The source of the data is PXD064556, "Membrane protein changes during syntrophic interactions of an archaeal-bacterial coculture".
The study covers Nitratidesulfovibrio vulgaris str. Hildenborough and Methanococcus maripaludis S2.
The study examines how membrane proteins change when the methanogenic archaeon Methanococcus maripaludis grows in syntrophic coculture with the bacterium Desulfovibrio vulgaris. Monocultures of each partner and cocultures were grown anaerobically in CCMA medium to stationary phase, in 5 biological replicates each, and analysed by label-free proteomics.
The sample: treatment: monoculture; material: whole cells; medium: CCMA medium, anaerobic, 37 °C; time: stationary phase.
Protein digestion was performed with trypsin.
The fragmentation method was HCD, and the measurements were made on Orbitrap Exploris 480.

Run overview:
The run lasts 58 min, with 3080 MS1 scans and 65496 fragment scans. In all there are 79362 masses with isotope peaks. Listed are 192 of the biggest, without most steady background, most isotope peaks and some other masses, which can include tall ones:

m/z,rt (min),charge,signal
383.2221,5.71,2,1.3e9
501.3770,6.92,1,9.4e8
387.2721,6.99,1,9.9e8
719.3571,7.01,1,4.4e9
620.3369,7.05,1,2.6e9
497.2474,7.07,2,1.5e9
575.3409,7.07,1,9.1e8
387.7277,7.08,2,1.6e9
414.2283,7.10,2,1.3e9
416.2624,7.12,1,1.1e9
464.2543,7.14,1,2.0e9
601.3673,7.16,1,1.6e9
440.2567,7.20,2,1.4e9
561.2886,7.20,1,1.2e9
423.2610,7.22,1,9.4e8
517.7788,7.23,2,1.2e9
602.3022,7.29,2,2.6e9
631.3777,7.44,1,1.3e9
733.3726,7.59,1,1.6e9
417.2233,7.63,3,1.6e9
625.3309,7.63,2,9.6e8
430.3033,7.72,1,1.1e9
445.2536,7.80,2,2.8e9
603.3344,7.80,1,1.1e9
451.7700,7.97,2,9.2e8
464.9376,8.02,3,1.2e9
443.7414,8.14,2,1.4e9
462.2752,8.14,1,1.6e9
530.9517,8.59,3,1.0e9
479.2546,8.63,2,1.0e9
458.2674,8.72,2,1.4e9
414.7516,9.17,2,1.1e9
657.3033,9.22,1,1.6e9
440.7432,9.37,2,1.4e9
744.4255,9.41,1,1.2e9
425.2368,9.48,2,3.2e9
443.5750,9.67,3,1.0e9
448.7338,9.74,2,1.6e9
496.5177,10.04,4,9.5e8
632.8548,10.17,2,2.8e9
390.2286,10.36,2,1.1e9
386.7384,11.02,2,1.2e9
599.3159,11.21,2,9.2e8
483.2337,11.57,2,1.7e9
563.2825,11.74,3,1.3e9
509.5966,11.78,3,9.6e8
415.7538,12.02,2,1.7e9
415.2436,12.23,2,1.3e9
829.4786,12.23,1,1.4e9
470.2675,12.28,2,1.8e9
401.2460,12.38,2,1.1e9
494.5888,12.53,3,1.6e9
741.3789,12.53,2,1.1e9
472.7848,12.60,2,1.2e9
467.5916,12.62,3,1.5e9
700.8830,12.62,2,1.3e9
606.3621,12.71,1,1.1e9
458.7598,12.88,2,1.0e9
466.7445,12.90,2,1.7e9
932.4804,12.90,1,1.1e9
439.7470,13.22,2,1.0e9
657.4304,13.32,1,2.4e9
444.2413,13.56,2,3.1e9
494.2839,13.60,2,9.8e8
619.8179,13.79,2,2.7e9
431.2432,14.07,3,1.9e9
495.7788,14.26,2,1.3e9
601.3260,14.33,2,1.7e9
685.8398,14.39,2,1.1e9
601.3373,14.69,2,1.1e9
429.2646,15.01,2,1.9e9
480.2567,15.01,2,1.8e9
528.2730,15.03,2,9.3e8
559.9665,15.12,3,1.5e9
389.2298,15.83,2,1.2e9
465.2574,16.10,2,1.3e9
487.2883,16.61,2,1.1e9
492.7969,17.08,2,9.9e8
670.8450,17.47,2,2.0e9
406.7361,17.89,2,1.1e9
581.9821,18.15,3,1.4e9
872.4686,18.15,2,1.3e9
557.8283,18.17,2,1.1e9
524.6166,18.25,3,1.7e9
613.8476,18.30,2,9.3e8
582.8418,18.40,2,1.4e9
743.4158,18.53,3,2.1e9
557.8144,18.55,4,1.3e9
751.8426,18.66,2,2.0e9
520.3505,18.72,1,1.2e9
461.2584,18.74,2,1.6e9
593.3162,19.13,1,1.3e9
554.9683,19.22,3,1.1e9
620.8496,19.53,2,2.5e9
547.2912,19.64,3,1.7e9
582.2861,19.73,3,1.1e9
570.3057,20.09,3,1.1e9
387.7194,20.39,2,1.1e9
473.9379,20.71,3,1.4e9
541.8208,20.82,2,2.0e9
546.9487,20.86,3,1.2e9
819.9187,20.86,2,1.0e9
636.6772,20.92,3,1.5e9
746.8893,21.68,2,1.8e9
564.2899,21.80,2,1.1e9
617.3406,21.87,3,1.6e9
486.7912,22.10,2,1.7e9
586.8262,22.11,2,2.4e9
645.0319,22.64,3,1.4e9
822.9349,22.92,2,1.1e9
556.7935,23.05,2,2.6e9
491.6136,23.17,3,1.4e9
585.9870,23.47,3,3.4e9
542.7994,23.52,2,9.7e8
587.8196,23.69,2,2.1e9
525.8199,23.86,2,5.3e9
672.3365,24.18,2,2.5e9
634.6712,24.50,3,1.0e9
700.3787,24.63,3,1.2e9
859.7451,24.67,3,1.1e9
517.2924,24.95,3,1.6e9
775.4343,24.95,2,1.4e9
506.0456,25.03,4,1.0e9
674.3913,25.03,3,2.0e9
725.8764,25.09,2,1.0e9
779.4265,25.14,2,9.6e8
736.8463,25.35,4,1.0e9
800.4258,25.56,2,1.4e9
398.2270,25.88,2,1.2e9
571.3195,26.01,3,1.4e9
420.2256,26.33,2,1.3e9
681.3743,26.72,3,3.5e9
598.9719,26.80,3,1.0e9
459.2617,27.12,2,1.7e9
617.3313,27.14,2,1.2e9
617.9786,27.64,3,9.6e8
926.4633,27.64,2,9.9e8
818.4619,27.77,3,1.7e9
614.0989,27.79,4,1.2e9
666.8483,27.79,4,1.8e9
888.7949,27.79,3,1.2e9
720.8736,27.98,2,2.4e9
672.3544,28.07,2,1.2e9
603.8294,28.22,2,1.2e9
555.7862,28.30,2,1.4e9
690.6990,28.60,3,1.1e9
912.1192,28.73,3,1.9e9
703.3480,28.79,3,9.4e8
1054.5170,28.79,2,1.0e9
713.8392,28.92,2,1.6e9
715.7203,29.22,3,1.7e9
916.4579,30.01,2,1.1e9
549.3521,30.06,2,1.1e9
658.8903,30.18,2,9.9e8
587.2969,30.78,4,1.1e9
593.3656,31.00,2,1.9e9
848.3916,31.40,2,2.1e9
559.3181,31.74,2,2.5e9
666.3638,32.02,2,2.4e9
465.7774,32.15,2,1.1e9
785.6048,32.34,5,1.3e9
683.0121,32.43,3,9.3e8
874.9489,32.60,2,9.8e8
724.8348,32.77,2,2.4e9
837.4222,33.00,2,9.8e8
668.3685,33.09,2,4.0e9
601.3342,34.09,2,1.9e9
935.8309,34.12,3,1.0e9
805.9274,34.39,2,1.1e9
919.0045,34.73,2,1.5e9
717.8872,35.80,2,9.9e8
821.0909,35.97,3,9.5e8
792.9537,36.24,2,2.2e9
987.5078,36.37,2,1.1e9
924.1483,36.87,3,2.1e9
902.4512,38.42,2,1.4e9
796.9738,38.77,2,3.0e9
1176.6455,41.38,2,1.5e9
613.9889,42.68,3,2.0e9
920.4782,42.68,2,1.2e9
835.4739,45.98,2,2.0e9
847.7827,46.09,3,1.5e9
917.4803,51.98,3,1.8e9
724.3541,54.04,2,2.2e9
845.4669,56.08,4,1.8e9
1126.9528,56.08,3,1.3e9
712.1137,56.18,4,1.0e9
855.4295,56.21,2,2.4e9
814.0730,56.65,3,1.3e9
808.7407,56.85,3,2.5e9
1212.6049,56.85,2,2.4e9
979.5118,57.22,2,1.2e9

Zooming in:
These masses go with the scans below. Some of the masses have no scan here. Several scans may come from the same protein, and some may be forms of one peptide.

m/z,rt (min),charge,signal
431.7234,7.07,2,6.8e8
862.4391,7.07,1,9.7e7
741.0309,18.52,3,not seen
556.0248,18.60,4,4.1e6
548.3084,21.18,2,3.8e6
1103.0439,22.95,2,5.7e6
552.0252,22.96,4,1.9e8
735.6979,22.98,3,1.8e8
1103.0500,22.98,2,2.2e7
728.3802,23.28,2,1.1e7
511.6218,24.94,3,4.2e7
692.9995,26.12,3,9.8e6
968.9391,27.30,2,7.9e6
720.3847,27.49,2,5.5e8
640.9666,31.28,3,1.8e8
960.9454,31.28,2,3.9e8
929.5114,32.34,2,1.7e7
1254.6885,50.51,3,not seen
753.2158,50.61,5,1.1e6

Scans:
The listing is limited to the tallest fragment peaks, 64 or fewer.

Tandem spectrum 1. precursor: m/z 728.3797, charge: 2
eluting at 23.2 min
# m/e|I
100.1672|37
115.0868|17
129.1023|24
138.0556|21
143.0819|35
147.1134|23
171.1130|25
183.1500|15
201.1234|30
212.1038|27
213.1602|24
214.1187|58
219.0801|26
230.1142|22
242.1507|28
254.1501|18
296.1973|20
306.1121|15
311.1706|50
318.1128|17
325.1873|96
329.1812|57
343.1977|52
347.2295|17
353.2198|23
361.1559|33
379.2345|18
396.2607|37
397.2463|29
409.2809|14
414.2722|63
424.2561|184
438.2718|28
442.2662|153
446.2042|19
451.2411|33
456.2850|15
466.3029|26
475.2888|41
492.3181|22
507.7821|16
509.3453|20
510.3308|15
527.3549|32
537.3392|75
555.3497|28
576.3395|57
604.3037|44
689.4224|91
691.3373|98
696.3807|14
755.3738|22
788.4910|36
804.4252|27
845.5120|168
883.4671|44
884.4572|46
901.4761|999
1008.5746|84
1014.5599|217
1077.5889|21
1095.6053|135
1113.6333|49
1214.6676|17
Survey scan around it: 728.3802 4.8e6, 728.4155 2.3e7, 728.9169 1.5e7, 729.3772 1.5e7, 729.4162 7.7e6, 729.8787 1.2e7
Ions assigned:
m/z 147.1134: y1 +K
m/z 347.2295: y3 +TV
m/z 475.2888: y5 +GA
m/z 576.3395: y6 +T
m/z 689.4224: y7 +L
m/z 788.4910: y8 +V
m/z 845.5120: y9 +G
m/z 1008.5746: y10 +Y
m/z 1095.6053: y11 +S
m/z 143.0819: b2 +AA
m/z 214.1187: b3 +A
m/z 361.1559: b4 +M[Oxidation]
m/z 129.1023: y1-18
m/z 1077.5889: y11-18
m/z 115.0868: a2
m/z 696.3807: parent-64^2+
m/z 212.1038: int(TGA-18)
m/z 230.1142: int(TGA)
m/z 306.1121: int(AM[Oxidation]S)
m/z 329.1812: int(GATV)
m/z 343.1977: int(LTGA)
Shortlist:
* AAAM[Oxidation]SYGVLTGATVK, 0.99
Source protein: Adenylate kinase (adkA, Q6LYG0)

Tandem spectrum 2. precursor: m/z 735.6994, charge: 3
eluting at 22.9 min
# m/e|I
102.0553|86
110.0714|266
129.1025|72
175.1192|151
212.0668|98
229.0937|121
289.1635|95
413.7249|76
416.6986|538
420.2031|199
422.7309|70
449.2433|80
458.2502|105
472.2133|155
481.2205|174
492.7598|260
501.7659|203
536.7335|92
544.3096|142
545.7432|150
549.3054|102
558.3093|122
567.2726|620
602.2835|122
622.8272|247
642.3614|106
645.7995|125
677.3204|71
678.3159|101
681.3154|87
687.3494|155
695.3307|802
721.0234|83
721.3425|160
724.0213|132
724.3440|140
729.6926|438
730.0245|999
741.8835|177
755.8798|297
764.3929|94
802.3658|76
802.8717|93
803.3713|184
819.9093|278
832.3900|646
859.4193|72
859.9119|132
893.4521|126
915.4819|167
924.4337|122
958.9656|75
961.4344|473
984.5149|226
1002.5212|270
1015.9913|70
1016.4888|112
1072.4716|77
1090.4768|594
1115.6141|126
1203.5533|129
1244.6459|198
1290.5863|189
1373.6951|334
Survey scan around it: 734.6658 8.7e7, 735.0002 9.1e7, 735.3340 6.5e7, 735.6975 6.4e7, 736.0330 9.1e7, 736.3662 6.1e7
Ions assigned:
m/z 175.1192: y1 +R
m/z 289.1635: y2 +N
m/z 420.2031: y3 +M
m/z 567.2726: y4 +F
m/z 695.3307: y5 +Q
m/z 832.3900: y6 +H
m/z 416.6986: y6^2+
m/z 961.4344: y7 +E
m/z 481.2205: y7^2+
m/z 1090.4768: y8 +E
m/z 545.7432: y8^2+
m/z 1203.5533: y9 +I
m/z 602.2835: y9^2+
m/z 1290.5863: y10 +S
m/z 645.7995: y10^2+
m/z 681.3154: y11^2+ +A
m/z 642.3614: b5
m/z 422.7309: b7^2+ +TT
m/z 915.4819: b8 +A
m/z 458.2502: b8^2+
m/z 1002.5212: b9 +S
m/z 501.7659: b9^2+
m/z 1115.6141: b10 +I
m/z 558.3093: b10^2+
m/z 1244.6459: b11 +E
m/z 622.8272: b11^2+
m/z 1373.6951: b12 +E
m/z 687.3494: b12^2+
m/z 755.8798: b13^2+ +H
m/z 819.9093: b14^2+ +Q
m/z 893.4521: b15^2+ +F
m/z 958.9656: b16^2+ +M
m/z 1015.9913: b17^2+ +N
m/z 472.2133: y7-18^2+
m/z 1072.4716: y8-18
m/z 536.7335: y8-18^2+
m/z 413.7249: b7-18^2+
m/z 449.2433: b8-18^2+
m/z 984.5149: b9-18
m/z 492.7598: b9-18^2+
m/z 549.3054: b10-18^2+
m/z 729.6926: parent-18^3+
m/z 730.0245: parent-17^3+
m/z 102.0553: E immonium
m/z 110.0714: H immonium
m/z 1016.4888: b17^2+ 13C
Shortlist:
* KRDLETTASIEEHQFMNR, 0.99
Source protein: Adenylate kinase (adkA, Q6LYG0)

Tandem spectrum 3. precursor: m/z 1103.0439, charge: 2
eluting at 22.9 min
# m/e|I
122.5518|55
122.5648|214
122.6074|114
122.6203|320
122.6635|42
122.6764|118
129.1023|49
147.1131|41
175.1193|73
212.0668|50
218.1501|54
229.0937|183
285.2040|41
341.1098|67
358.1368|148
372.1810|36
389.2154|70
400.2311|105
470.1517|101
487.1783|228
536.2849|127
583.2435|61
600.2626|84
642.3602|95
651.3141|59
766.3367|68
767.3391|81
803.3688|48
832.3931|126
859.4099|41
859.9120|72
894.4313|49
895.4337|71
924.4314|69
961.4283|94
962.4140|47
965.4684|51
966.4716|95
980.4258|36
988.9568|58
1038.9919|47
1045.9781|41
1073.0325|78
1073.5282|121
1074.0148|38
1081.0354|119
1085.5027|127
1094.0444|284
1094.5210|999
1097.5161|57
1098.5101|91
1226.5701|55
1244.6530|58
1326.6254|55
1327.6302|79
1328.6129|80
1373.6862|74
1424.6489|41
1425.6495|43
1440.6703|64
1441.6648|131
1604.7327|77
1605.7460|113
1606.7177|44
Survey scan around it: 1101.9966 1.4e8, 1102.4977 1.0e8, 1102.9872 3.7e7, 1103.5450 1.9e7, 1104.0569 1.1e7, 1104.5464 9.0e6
Same neutral mass as scan 2, at another charge and at about the same time. Shared peaks include that scan's b5, b11, b12, y1, y6 and y7.
Ions assigned:
m/z 175.1193: y1 +R
m/z 832.3931: y6
m/z 961.4283: y7 +E
m/z 1038.9919: y17^2+
m/z 285.2040: b2 +KR
m/z 400.2311: b3 +D
m/z 642.3602: b5 +LE
m/z 1244.6530: b11
m/z 1373.6862: b12 +E
m/z 894.4313: y15-18^2+
m/z 1094.0444: parent-18^2+
m/z 1094.5210: parent-17^2+
Shortlist:
* KRDLETTASIEEHQFMNR, 0.90
Source protein: Adenylate kinase (adkA, Q6LYG0)
Probably co-isolated: NNEELYNTQMAKDDFGNAK, 2+, precursor 1101.50. Ions: y1 147.1131, y2 218.1501, b2 229.0937, b3 358.1368, y4 389.2154, b4 487.1783, y5 536.2849, b5 600.2626, y6 651.3141, y7 766.3367, y9 965.4684

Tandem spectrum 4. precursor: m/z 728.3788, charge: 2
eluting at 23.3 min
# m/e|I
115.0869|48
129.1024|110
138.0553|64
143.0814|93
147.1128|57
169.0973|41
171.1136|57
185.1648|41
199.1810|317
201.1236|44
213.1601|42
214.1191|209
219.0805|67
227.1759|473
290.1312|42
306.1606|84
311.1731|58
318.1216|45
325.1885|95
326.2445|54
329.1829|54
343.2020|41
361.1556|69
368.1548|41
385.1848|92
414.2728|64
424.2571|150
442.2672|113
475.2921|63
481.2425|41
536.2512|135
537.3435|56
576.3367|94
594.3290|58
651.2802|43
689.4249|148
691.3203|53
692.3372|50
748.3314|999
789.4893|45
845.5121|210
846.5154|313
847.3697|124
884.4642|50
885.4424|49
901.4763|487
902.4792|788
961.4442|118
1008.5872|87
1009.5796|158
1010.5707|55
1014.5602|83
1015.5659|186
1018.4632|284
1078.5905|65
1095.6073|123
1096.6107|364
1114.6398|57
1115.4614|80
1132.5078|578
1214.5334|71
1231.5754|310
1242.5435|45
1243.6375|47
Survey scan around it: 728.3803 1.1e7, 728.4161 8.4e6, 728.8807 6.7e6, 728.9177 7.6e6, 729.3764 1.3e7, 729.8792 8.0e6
The same precursor as scan 1 and at about the same time. The peaks in common include that scan's b4, y1, y5, y6, y7, y9, y10 and y11.
Ions assigned:
m/z 147.1128: y1 +K
m/z 475.2921: y5
m/z 576.3367: y6 +T
m/z 689.4249: y7 +L
m/z 845.5121: y9 +GV
m/z 1008.5872: y10 +Y
m/z 1095.6073: y11 +S
m/z 143.0814: b2 +AA
m/z 214.1191: b3 +A
m/z 361.1556: b4 +M[Oxidation]
m/z 129.1024: y1-18
m/z 1078.5905: y11-17
m/z 115.0869: a2
Shortlist:
* AAAM[Oxidation]SYGVLTGATVK, 0.90
Source protein: Adenylate kinase (adkA, Q6LYG0)
Probably co-isolated: ILVNGNVPDTEMR, 2+, precursor 729.38. Ions: b2 227.1759, y2 306.1606, b3 326.2445, y4 536.2512, y5 651.2802, y6 748.3314, y8 961.4442, y9 1018.4632, y10 1132.5078, y11 1231.5754

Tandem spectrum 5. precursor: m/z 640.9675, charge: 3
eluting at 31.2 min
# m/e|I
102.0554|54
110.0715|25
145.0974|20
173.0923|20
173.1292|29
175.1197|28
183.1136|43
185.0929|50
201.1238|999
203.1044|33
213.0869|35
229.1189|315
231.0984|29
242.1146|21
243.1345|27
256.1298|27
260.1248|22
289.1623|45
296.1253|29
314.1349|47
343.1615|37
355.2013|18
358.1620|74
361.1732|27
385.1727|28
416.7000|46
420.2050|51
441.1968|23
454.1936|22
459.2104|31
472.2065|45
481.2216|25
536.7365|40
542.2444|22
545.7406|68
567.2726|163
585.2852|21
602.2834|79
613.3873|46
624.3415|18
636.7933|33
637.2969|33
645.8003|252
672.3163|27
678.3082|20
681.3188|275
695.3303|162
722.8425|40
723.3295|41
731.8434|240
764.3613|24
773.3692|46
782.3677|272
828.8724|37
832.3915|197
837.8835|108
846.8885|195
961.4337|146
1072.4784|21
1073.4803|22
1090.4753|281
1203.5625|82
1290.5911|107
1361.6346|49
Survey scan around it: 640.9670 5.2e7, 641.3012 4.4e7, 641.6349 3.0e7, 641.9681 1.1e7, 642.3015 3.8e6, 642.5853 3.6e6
Relative to scan 3, this peptide measures about 284.19 Da lighter. Recurring here: that scan's y1, y6 and y7. Moved by the same mass: that scan's b5 to 358.1620 (b3 here).
Ions assigned:
m/z 175.1197: y1 +R
m/z 289.1623: y2 +N
m/z 420.2050: y3 +M
m/z 567.2726: y4 +F
m/z 695.3303: y5 +Q
m/z 832.3915: y6 +H
m/z 416.7000: y6^2+
m/z 961.4337: y7 +E
m/z 481.2216: y7^2+
m/z 1090.4753: y8 +E
m/z 545.7406: y8^2+
m/z 1203.5625: y9 +I
m/z 602.2834: y9^2+
m/z 1290.5911: y10 +S
m/z 645.8003: y10^2+
m/z 1361.6346: y11 +A
m/z 681.3188: y11^2+
m/z 731.8434: y12^2+ +T
m/z 782.3677: y13^2+ +T
m/z 846.8885: y14^2+ +E
m/z 229.1189: b2 +DL
m/z 358.1620: b3 +E
m/z 459.2104: b4 +T
m/z 678.3082: y5-17
m/z 536.7365: y8-18^2+
m/z 636.7933: y10-18^2+
m/z 672.3163: y11-18^2+
m/z 722.8425: y12-18^2+
m/z 723.3295: y12-17^2+
m/z 773.3692: y13-18^2+
m/z 837.8835: y14-18^2+
m/z 441.1968: b4-18
m/z 542.2444: b5-18
m/z 201.1238: a2
m/z 145.0974: int(TA-28)
m/z 173.0923: int(TA)
m/z 185.0929: int(TT-18)
m/z 203.1044: int(TT)
m/z 213.0869: int(ET-18)
m/z 231.0984: int(ET)
m/z 242.1146: int(TAS-18)
m/z 243.1345: int(LE)
m/z 260.1248: int(TAS)
m/z 361.1732: int(TTAS)
m/z 102.0554: E immonium
m/z 110.0715: H immonium
m/z 637.2969: y10-18^2+ 13C
Shortlist:
* DLETTASIEEHQFMNR, 0.99
Source protein: Adenylate kinase (adkA, Q6LYG0)

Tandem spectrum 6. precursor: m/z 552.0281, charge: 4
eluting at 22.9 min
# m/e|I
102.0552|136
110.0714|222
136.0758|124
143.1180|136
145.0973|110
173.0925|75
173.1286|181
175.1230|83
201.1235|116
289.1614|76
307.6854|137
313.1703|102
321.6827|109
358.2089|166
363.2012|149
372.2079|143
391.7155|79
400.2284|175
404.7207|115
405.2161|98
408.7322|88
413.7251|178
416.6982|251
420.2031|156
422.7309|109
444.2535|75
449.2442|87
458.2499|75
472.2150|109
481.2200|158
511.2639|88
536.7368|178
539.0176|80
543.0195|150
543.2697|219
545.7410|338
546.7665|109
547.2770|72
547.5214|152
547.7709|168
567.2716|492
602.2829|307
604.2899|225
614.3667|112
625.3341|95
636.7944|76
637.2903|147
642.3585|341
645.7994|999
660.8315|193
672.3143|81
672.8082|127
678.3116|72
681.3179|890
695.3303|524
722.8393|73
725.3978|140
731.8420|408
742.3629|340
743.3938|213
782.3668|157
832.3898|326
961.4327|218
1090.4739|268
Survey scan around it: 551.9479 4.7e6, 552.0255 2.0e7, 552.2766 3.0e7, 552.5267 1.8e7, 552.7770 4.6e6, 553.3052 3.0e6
Same neutral mass as scan 2, at another charge and at about the same time. Shared peaks include scan 2's y6^2+, y7, y7^2+, y8, y8^2+, y9^2+, y10^2+ and y11^2+.
Ions assigned:
m/z 289.1614: y2 +NR
m/z 420.2031: y3 +M
m/z 567.2716: y4 +F
m/z 695.3303: y5 +Q
m/z 832.3898: y6 +H
m/z 416.6982: y6^2+
m/z 961.4327: y7 +E
m/z 481.2200: y7^2+
m/z 1090.4739: y8 +E
m/z 545.7410: y8^2+
m/z 602.2829: y9^2+ +I
m/z 645.7994: y10^2+ +S
m/z 681.3179: y11^2+ +A
m/z 731.8420: y12^2+ +T
m/z 782.3668: y13^2+ +T
m/z 400.2284: b3 +KRD
m/z 642.3585: b5 +LE
m/z 321.6827: b5^2+
m/z 372.2079: b6^2+ +T
m/z 422.7309: b7^2+ +T
m/z 458.2499: b8^2+ +A
m/z 472.2150: y7-18^2+
m/z 536.7368: y8-18^2+
m/z 636.7944: y10-18^2+
m/z 637.2903: y10-17^2+
m/z 672.3143: y11-18^2+
m/z 672.8082: y11-17^2+
m/z 722.8393: y12-18^2+
m/z 625.3341: b5-17
m/z 313.1703: b5-17^2+
m/z 725.3978: b6-18
m/z 363.2012: b6-18^2+
m/z 413.7251: b7-18^2+
m/z 449.2442: b8-18^2+
m/z 614.3667: a5
m/z 547.5214: parent-18^4+
m/z 547.7709: parent-17^4+
m/z 145.0973: int(TA-28)
m/z 173.0925: int(TA)
m/z 173.1286: int(SI-28)
m/z 201.1235: int(SI)
m/z 102.0552: E immonium
m/z 110.0714: H immonium
Shortlist:
* KRDLETTASIEEHQFMNR, 0.99
Source protein: Adenylate kinase (adkA, Q6LYG0)

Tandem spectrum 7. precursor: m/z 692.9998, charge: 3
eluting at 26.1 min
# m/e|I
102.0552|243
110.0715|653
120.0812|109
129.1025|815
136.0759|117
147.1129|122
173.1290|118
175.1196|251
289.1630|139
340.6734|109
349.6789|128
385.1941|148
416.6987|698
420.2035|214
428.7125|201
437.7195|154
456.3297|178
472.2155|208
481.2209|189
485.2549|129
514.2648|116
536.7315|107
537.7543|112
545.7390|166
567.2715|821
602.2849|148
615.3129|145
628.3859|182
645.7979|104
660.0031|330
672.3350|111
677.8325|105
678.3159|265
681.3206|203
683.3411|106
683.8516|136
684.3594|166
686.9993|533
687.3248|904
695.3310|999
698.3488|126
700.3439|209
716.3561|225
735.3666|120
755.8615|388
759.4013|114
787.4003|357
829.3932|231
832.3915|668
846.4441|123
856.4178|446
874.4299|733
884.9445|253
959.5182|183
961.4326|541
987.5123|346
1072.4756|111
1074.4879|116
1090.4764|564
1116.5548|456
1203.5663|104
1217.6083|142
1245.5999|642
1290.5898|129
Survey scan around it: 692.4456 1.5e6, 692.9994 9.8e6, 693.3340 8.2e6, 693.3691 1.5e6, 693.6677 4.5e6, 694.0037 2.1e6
Against scan 3, the neutral mass is about 128.10 Da lighter. Recurring here: that scan's y1, y6 and y7. Shifted by that mass: scan 3's b5 to 514.2648 (b4 here), b11 to 1116.5548 (b10 here), b12 to 1245.5999 (b11 here).
Ions assigned:
m/z 175.1196: y1 +R
m/z 289.1630: y2 +N
m/z 420.2035: y3 +M
m/z 567.2715: y4 +F
m/z 695.3310: y5 +Q
m/z 832.3915: y6 +H
m/z 416.6987: y6^2+
m/z 961.4326: y7 +E
m/z 481.2209: y7^2+
m/z 1090.4764: y8 +E
m/z 545.7390: y8^2+
m/z 1203.5663: y9 +I
m/z 602.2849: y9^2+
m/z 1290.5898: y10 +S
m/z 645.7979: y10^2+
m/z 681.3206: y11^2+ +A
m/z 514.2648: b4
m/z 615.3129: b5 +T
m/z 716.3561: b6 +T
m/z 787.4003: b7 +A
m/z 874.4299: b8 +S
m/z 437.7195: b8^2+
m/z 987.5123: b9 +I
m/z 1116.5548: b10 +E
m/z 1245.5999: b11 +E
m/z 755.8615: b13^2+ +HQ
m/z 829.3932: b14^2+ +F
m/z 472.2155: y7-18^2+
m/z 1072.4756: y8-18
m/z 536.7315: y8-18^2+
m/z 698.3488: b6-18
m/z 349.6789: b6-18^2+
m/z 385.1941: b7-18^2+
m/z 856.4178: b8-18
m/z 428.7125: b8-18^2+
m/z 485.2549: b9-18^2+
m/z 759.4013: a7
m/z 959.5182: a9
m/z 1217.6083: a11
m/z 686.9993: parent-18^3+
m/z 687.3248: parent-17^3+
m/z 102.0552: E immonium
m/z 110.0715: H immonium
m/z 120.0812: F immonium
Shortlist:
* RDLETTASIEEHQFMNR, 0.99
Source protein: Adenylate kinase (adkA, Q6LYG0)

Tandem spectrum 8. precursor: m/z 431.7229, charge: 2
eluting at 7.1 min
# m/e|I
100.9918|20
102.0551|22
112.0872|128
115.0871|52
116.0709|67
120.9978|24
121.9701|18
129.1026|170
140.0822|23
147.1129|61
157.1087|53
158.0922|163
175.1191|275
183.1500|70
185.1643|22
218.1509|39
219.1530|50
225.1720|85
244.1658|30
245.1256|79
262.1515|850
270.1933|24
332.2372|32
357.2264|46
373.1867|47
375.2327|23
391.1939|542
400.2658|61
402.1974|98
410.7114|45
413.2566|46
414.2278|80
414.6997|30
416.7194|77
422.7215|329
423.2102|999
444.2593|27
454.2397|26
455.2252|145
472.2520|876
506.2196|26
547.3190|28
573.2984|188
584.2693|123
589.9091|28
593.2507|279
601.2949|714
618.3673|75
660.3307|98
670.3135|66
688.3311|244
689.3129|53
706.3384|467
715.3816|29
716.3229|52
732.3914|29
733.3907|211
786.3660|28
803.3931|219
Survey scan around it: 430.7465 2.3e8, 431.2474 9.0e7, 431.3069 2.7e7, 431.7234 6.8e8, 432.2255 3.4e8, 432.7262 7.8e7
Ions assigned:
m/z 175.1191: y1 +R
m/z 262.1515: y2 +S
m/z 391.1939: y3 +E
m/z 506.2196: y4 +D
m/z 593.2507: y5 +S
m/z 706.3384: y6 +L
m/z 270.1933: b2 +RL
m/z 357.2264: b3 +S
m/z 472.2520: b4 +D
m/z 601.2949: b5 +E
m/z 688.3311: b6 +S
m/z 157.1087: y1-18
m/z 158.0922: y1-17
m/z 245.1256: y2-17
m/z 373.1867: y3-18
m/z 689.3129: y6-17
m/z 454.2397: b4-18
m/z 455.2252: b4-17
m/z 584.2693: b5-17
m/z 670.3135: b6-18
m/z 444.2593: a4
m/z 573.2984: a5
m/z 660.3307: a6
m/z 422.7215: parent-18^2+
m/z 423.2102: parent-17^2+
m/z 102.0551: E immonium
m/z 112.0872: R-17 immonium
Shortlist:
* RLSDESR, 0.99
Source protein: Adenylate kinase (adkA, Q6LYG0)

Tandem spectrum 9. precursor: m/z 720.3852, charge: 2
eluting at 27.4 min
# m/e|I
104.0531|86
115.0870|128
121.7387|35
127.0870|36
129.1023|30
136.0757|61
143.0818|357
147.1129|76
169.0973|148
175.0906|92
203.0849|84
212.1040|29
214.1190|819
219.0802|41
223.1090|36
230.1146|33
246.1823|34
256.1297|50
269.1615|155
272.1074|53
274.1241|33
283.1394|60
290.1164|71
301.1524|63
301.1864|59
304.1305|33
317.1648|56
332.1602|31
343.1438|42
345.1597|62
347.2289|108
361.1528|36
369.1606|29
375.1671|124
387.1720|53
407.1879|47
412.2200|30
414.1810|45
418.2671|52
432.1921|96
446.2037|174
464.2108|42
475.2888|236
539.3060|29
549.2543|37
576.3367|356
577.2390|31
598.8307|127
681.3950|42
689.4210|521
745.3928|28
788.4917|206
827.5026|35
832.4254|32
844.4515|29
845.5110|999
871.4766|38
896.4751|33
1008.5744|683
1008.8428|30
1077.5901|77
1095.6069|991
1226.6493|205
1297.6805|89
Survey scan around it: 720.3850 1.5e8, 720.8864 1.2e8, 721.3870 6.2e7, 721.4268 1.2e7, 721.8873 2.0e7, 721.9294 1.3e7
Against scan 4, the neutral mass is about 15.99 Da lighter. The peaks in common include scan 4's b3, y1, y5, y6, y7, y9, y10 and y11. Shifted by that mass: scan 4's b4 to 345.1597.
Ions assigned:
m/z 147.1129: y1 +K
m/z 246.1823: y2 +V
m/z 347.2289: y3 +T
m/z 418.2671: y4 +A
m/z 475.2888: y5 +G
m/z 576.3367: y6 +T
m/z 689.4210: y7 +L
m/z 788.4917: y8 +V
m/z 845.5110: y9 +G
m/z 1008.5744: y10 +Y
m/z 1095.6069: y11 +S
m/z 1226.6493: y12 +M
m/z 1297.6805: y13 +A
m/z 143.0818: b2 +AA
m/z 214.1190: b3 +A
m/z 345.1597: b4 +M
m/z 432.1921: b5 +S
m/z 129.1023: y1-18
m/z 827.5026: y9-18
m/z 1077.5901: y11-18
m/z 539.3060: y11-18^2+
m/z 414.1810: b5-18
m/z 115.0870: a2
m/z 317.1648: a4
m/z 175.0906: int(AM-28)
m/z 203.0849: int(AM)
m/z 212.1040: int(TGA-18)
m/z 219.0802: int(MS)
m/z 230.1146: int(TGA)
m/z 272.1074: int(AMS-18)
m/z 274.1241: int(AAM)
m/z 290.1164: int(AMS)
m/z 361.1528: int(AAMS)
m/z 104.0531: M immonium
m/z 136.0757: Y immonium
Shortlist:
* AAAMSYGVLTGATVK, 0.99
Source protein: Adenylate kinase (adkA, Q6LYG0)

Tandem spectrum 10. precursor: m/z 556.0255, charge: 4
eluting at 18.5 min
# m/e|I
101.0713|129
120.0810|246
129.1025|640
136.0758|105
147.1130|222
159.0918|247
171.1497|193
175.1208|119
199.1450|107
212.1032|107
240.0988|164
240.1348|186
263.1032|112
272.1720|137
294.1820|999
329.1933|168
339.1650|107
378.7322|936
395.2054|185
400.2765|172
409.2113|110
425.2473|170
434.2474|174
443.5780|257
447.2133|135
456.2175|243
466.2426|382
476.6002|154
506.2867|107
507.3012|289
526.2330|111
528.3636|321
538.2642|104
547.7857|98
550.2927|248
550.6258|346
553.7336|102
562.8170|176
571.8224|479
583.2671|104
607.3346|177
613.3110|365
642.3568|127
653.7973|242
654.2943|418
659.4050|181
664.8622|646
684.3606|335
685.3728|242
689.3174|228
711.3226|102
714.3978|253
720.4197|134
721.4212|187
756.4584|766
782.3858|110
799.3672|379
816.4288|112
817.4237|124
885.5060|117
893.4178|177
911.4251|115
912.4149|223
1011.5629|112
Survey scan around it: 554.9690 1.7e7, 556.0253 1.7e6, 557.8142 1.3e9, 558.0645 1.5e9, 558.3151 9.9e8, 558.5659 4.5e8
Compared with scan 6, the neutral mass is about 15.99 Da heavier. Shared peaks include scan 6's b5. Shifted by that mass, divided by the ion's charge: scan 6's y4 to 583.2671, y5 to 711.3226, y8^2+ to 553.7336, y10^2+ to 653.7973, y11^2+ to 689.3174.
Ions assigned:
m/z 175.1208: y1 +R
m/z 583.2671: y4 +FM[Oxidation]N
m/z 711.3226: y5 +Q
m/z 553.7336: y8^2+ +EEH
m/z 653.7973: y10^2+ +SI
m/z 689.3174: y11^2+ +A
m/z 911.4251: y15^2+
m/z 456.2175: y15^4+
m/z 642.3568: b5
m/z 101.0713: Q immonium
m/z 120.0810: F immonium
Shortlist:
* KRDLETTASIEEHQFM[Oxidation]NR, 0.90
Source protein: Adenylate kinase (adkA, Q6LYG0)

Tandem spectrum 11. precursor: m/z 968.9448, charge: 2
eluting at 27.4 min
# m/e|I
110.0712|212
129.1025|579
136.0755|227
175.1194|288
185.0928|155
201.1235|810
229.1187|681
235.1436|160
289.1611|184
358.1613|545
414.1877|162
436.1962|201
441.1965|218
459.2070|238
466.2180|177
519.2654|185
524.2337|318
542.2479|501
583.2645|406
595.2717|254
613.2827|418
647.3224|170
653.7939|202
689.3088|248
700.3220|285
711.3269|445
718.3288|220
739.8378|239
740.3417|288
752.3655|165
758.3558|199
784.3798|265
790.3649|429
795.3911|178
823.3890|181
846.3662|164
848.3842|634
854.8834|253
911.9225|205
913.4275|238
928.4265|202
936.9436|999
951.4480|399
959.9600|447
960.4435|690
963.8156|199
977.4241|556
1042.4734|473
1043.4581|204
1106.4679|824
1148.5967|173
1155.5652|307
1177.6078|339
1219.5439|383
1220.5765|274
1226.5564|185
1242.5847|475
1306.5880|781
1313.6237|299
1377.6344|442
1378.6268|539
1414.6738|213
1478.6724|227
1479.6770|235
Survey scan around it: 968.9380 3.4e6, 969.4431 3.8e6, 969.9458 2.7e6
Relative to scan 5, this peptide measures about 15.99 Da heavier. Shared peaks include that scan's b2, b3, b4, y1 and y2. Moved by the same mass: scan 5's y3 to 436.1962, y4 to 583.2645, y5 to 711.3269, y6 to 848.3842, y7 to 977.4241.
Ions assigned:
m/z 175.1194: y1 +R
m/z 289.1611: y2 +N
m/z 436.1962: y3 +M[Oxidation]
m/z 583.2645: y4 +F
m/z 711.3269: y5 +Q
m/z 848.3842: y6 +H
m/z 977.4241: y7 +E
m/z 1106.4679: y8 +E
m/z 1219.5439: y9 +I
m/z 1306.5880: y10 +S
m/z 653.7939: y10^2+
m/z 1377.6344: y11 +A
m/z 689.3088: y11^2+
m/z 1478.6724: y12 +T
m/z 739.8378: y12^2+
m/z 790.3649: y13^2+ +T
m/z 854.8834: y14^2+ +E
m/z 229.1187: b2 +DL
m/z 358.1613: b3 +E
m/z 459.2070: b4 +T
m/z 718.3288: b7 +TAS
m/z 960.4435: b9 +IE
m/z 1226.5564: b11 +EH
m/z 519.2654: y4-64
m/z 647.3224: y5-64
m/z 784.3798: y6-64
m/z 913.4275: y7-64
m/z 1042.4734: y8-64
m/z 1242.5847: y10-64
m/z 1313.6237: y11-64
m/z 1414.6738: y12-64
m/z 846.3662: y14-17^2+
m/z 441.1965: b4-18
m/z 542.2479: b5-18
m/z 613.2827: b6-18
m/z 700.3220: b7-18
m/z 201.1235: a2
m/z 936.9436: parent-64^2+
m/z 110.0712: H immonium
m/z 740.3417: y12^2+ 13C
m/z 1378.6268: y11 13C
m/z 1479.6770: y12 13C
Shortlist:
* DLETTASIEEHQFM[Oxidation]NR, 0.99
Source protein: Adenylate kinase (adkA, Q6LYG0)

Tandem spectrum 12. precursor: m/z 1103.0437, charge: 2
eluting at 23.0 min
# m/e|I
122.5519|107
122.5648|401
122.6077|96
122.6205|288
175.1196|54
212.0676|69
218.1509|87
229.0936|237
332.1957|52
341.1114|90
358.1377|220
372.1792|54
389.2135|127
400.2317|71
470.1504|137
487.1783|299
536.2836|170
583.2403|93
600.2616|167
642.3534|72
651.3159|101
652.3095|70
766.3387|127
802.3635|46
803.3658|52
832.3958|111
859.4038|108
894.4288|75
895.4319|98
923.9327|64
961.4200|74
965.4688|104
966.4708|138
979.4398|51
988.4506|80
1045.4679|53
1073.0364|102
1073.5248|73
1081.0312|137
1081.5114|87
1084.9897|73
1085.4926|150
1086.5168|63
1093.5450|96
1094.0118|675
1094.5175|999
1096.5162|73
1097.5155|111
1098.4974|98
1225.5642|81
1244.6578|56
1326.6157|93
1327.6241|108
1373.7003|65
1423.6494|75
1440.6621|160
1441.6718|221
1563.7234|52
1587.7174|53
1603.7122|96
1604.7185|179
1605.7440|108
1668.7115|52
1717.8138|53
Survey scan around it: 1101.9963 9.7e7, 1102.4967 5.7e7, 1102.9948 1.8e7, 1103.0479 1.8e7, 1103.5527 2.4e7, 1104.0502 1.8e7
Same precursor as scan 3 and at about the same time. The peaks in common include that scan's b3, b5, b11, b12, y1, y6 and y7.
Ions assigned:
m/z 175.1196: y1 +R
m/z 832.3958: y6
m/z 961.4200: y7 +E
m/z 1563.7234: y13
m/z 400.2317: b3 +KRD
m/z 642.3534: b5 +LE
m/z 1244.6578: b11
m/z 1373.7003: b12 +E
m/z 894.4288: y15-18^2+
m/z 1094.5175: parent-17^2+
Shortlist:
* KRDLETTASIEEHQFMNR, 0.90
Source protein: Adenylate kinase (adkA, Q6LYG0)
Probably co-isolated: NNEELYNTQMAKDDFGNAK, 2+, precursor 1101.50. Ions: y2 218.1509, b2 229.0936, y3 332.1957, b3 358.1377, y4 389.2135, b4 487.1783, y5 536.2836, b5 600.2616, y6 651.3159, y7 766.3387, y9 965.4688, y10 1096.5162

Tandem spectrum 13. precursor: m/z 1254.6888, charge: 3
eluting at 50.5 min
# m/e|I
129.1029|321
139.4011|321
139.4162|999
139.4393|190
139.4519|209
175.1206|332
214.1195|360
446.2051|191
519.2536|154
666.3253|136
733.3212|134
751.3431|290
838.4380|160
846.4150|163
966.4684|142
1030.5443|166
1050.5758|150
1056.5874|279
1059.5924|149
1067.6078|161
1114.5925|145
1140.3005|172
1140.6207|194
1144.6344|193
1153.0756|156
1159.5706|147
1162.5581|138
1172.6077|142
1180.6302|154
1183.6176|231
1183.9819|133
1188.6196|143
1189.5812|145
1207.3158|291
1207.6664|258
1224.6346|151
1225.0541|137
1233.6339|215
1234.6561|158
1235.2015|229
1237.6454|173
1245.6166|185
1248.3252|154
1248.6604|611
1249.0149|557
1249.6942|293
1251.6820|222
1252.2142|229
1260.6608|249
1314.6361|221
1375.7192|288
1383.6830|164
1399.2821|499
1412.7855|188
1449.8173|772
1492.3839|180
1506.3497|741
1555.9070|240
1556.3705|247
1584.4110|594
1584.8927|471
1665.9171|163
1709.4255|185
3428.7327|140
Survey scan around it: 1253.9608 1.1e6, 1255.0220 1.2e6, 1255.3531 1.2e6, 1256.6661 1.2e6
Ions assigned:
m/z 175.1206: y1 +R
m/z 1260.6608: y11
m/z 1114.5925: y20^2+
m/z 1235.2015: y22^2+ +KI
m/z 1399.2821: y26^2+
m/z 1449.8173: y27^2+ +T
m/z 1506.3497: y28^2+ +L
m/z 1555.9070: y29^2+ +V
m/z 1584.4110: y30^2+ +G
m/z 1665.9171: y31^2+ +Y
m/z 1709.4255: y32^2+ +S
m/z 1207.3158: y34^3+ +AM
m/z 214.1195: b3 +AAA
m/z 751.3431: b8
m/z 1059.5924: b21^2+
m/z 1144.6344: b23^2+ +GL
m/z 1251.6820: b25^2+ +VD
m/z 733.3212: b8-18
m/z 846.4150: b9-18
m/z 1050.5758: b21-18^2+
m/z 1248.6604: parent-18^3+
m/z 1249.0149: parent-17^3+
Shortlist:
* AAAMSYGVLTGATVKIVKNKNGLVDNAVEELMSVLR, 0.90
Source protein: Adenylate kinase (adkA, Q6LYG0)

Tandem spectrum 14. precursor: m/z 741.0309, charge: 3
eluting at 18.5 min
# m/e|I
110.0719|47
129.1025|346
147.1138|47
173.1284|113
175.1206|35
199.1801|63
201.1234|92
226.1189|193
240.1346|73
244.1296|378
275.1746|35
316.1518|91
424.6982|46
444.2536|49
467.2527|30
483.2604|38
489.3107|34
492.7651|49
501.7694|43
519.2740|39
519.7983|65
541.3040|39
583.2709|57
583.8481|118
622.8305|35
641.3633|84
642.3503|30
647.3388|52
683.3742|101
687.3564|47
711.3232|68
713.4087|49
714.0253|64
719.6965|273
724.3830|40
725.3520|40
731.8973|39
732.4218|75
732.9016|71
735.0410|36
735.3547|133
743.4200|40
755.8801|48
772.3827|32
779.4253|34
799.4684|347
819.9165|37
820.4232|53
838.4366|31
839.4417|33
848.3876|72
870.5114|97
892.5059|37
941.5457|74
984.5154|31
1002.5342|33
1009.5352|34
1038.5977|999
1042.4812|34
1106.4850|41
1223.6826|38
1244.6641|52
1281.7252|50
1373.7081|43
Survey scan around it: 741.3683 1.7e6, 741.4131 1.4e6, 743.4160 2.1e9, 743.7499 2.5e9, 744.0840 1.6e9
Same neutral mass as scan 10, at another charge and at about the same time. Recurring here: scan 10's b5, y1, y4 and y5.
Ions assigned:
m/z 175.1206: y1 +R
m/z 583.2709: y4 +FM[Oxidation]N
m/z 711.3232: y5 +Q
m/z 848.3876: y6 +H
m/z 424.6982: y6^2+
m/z 1106.4850: y8 +EE
m/z 642.3503: b5
m/z 743.4200: b6 +T
m/z 1002.5342: b9 +TAS
m/z 501.7694: b9^2+
m/z 1244.6641: b11 +IE
m/z 622.8305: b11^2+
m/z 1373.7081: b12 +E
m/z 687.3564: b12^2+
m/z 755.8801: b13^2+ +H
m/z 819.9165: b14^2+ +Q
m/z 519.2740: y4-64
m/z 1042.4812: y8-64
m/z 984.5154: b9-18
m/z 492.7651: b9-18^2+
m/z 719.6965: parent-64^3+
m/z 735.0410: parent-18^3+
m/z 735.3547: parent-17^3+
m/z 110.0719: H immonium
m/z 820.4232: b14^2+ 13C
Shortlist:
* KRDLETTASIEEHQFM[Oxidation]NR, 0.90
Source protein: Adenylate kinase (adkA, Q6LYG0)

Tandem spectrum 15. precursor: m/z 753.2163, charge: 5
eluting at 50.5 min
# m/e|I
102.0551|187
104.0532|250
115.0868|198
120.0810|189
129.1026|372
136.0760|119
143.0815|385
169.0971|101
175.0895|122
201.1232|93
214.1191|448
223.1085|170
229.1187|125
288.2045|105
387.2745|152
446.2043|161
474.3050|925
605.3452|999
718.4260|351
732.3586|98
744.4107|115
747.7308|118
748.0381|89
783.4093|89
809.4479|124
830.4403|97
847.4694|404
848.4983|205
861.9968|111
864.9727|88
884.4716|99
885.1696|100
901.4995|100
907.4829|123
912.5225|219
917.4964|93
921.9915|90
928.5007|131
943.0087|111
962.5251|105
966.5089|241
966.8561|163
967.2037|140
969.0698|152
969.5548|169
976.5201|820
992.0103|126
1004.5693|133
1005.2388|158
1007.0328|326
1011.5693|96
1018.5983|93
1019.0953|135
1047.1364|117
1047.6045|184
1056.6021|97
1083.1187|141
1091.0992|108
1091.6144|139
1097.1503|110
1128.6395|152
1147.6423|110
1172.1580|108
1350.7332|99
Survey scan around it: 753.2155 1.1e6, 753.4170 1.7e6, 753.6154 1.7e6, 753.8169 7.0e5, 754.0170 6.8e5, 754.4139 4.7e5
Ions assigned:
m/z 288.2045: y2 +LR
m/z 387.2745: y3 +V
m/z 474.3050: y4 +S
m/z 605.3452: y5 +M
m/z 718.4260: y6 +L
m/z 847.4694: y7 +E
m/z 976.5201: y8 +E
m/z 1004.5693: y28^3+
m/z 1056.6021: y30^3+ +GV
m/z 143.0815: b2 +AA
m/z 214.1191: b3 +A
m/z 830.4403: y7-17
m/z 992.0103: y18-18^2+
m/z 115.0868: a2
m/z 201.1232: int(TV)
m/z 229.1187: int(VE)
m/z 102.0551: E immonium
m/z 104.0532: M immonium
m/z 136.0760: Y immonium
Shortlist:
* AAAMSYGVLTGATVKIVKNKNGLVDNAVEELMSVLR, 0.90
Source protein: Adenylate kinase (adkA, Q6LYG0)

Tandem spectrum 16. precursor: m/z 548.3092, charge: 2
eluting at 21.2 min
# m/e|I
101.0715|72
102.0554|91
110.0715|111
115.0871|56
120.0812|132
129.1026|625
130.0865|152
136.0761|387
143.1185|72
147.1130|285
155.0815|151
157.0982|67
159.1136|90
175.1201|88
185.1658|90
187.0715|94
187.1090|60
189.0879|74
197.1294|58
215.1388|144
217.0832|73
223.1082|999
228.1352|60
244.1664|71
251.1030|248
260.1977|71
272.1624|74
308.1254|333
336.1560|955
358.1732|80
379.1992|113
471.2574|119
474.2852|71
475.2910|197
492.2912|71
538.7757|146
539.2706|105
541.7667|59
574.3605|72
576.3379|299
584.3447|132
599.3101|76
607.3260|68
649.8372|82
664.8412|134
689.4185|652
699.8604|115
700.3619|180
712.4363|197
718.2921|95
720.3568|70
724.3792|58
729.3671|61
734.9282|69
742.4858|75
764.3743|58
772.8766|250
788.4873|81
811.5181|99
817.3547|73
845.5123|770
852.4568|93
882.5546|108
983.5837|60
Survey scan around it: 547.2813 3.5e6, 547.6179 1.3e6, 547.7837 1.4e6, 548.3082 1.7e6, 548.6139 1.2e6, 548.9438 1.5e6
Against scan 9, this peptide measures about 344.15 Da lighter. The peaks in common include that scan's y1, y5, y6, y7, y8 and y9.
Ions assigned:
m/z 147.1130: y1 +K
m/z 475.2910: y5
m/z 576.3379: y6 +T
m/z 689.4185: y7 +L
m/z 788.4873: y8 +V
m/z 845.5123: y9 +G
m/z 251.1030: b2 +SY
m/z 308.1254: b3 +G
m/z 129.1026: y1-18
m/z 130.0865: y1-17
m/z 223.1082: a2
m/z 157.0982: int(GV)
m/z 197.1294: int(LT-18)
m/z 215.1388: int(LT)
m/z 272.1624: int(LTG)
m/z 136.0761: Y immonium
Shortlist:
* SYGVLTGATVK, 0.99
Source protein: Adenylate kinase (adkA, Q6LYG0)

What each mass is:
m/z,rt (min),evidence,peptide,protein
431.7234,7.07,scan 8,RLSDESR,adkA
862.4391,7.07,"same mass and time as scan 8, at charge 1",RLSDESR,adkA
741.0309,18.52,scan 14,KRDLETTASIEEHQFM[Oxidation]NR,adkA
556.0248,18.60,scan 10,KRDLETTASIEEHQFM[Oxidation]NR,adkA
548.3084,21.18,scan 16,SYGVLTGATVK,adkA
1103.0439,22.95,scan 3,KRDLETTASIEEHQFMNR,adkA
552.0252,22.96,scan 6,KRDLETTASIEEHQFMNR,adkA
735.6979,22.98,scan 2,KRDLETTASIEEHQFMNR,adkA
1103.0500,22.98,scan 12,KRDLETTASIEEHQFMNR,adkA
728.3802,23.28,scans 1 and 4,AAAM[Oxidation]SYGVLTGATVK,adkA
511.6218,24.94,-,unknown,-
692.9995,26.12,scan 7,RDLETTASIEEHQFMNR,adkA
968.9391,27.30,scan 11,DLETTASIEEHQFM[Oxidation]NR,adkA
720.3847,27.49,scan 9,AAAMSYGVLTGATVK,adkA
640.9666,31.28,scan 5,DLETTASIEEHQFMNR,adkA
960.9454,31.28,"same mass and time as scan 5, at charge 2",DLETTASIEEHQFMNR,adkA
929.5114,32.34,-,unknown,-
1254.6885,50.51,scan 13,AAAMSYGVLTGATVKIVKNKNGLVDNAVEELMSVLR,adkA
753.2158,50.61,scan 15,AAAMSYGVLTGATVKIVKNKNGLVDNAVEELMSVLR,adkA

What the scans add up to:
- Scans 1, 2, 3, 4, 5, 6, 7, 8, 9, 10, 11, 12, 13, 14, 15 and 16: 7 peptides of Adenylate kinase (adkA, Q6LYG0). These scans cover residues 132-192 of its 192 residues.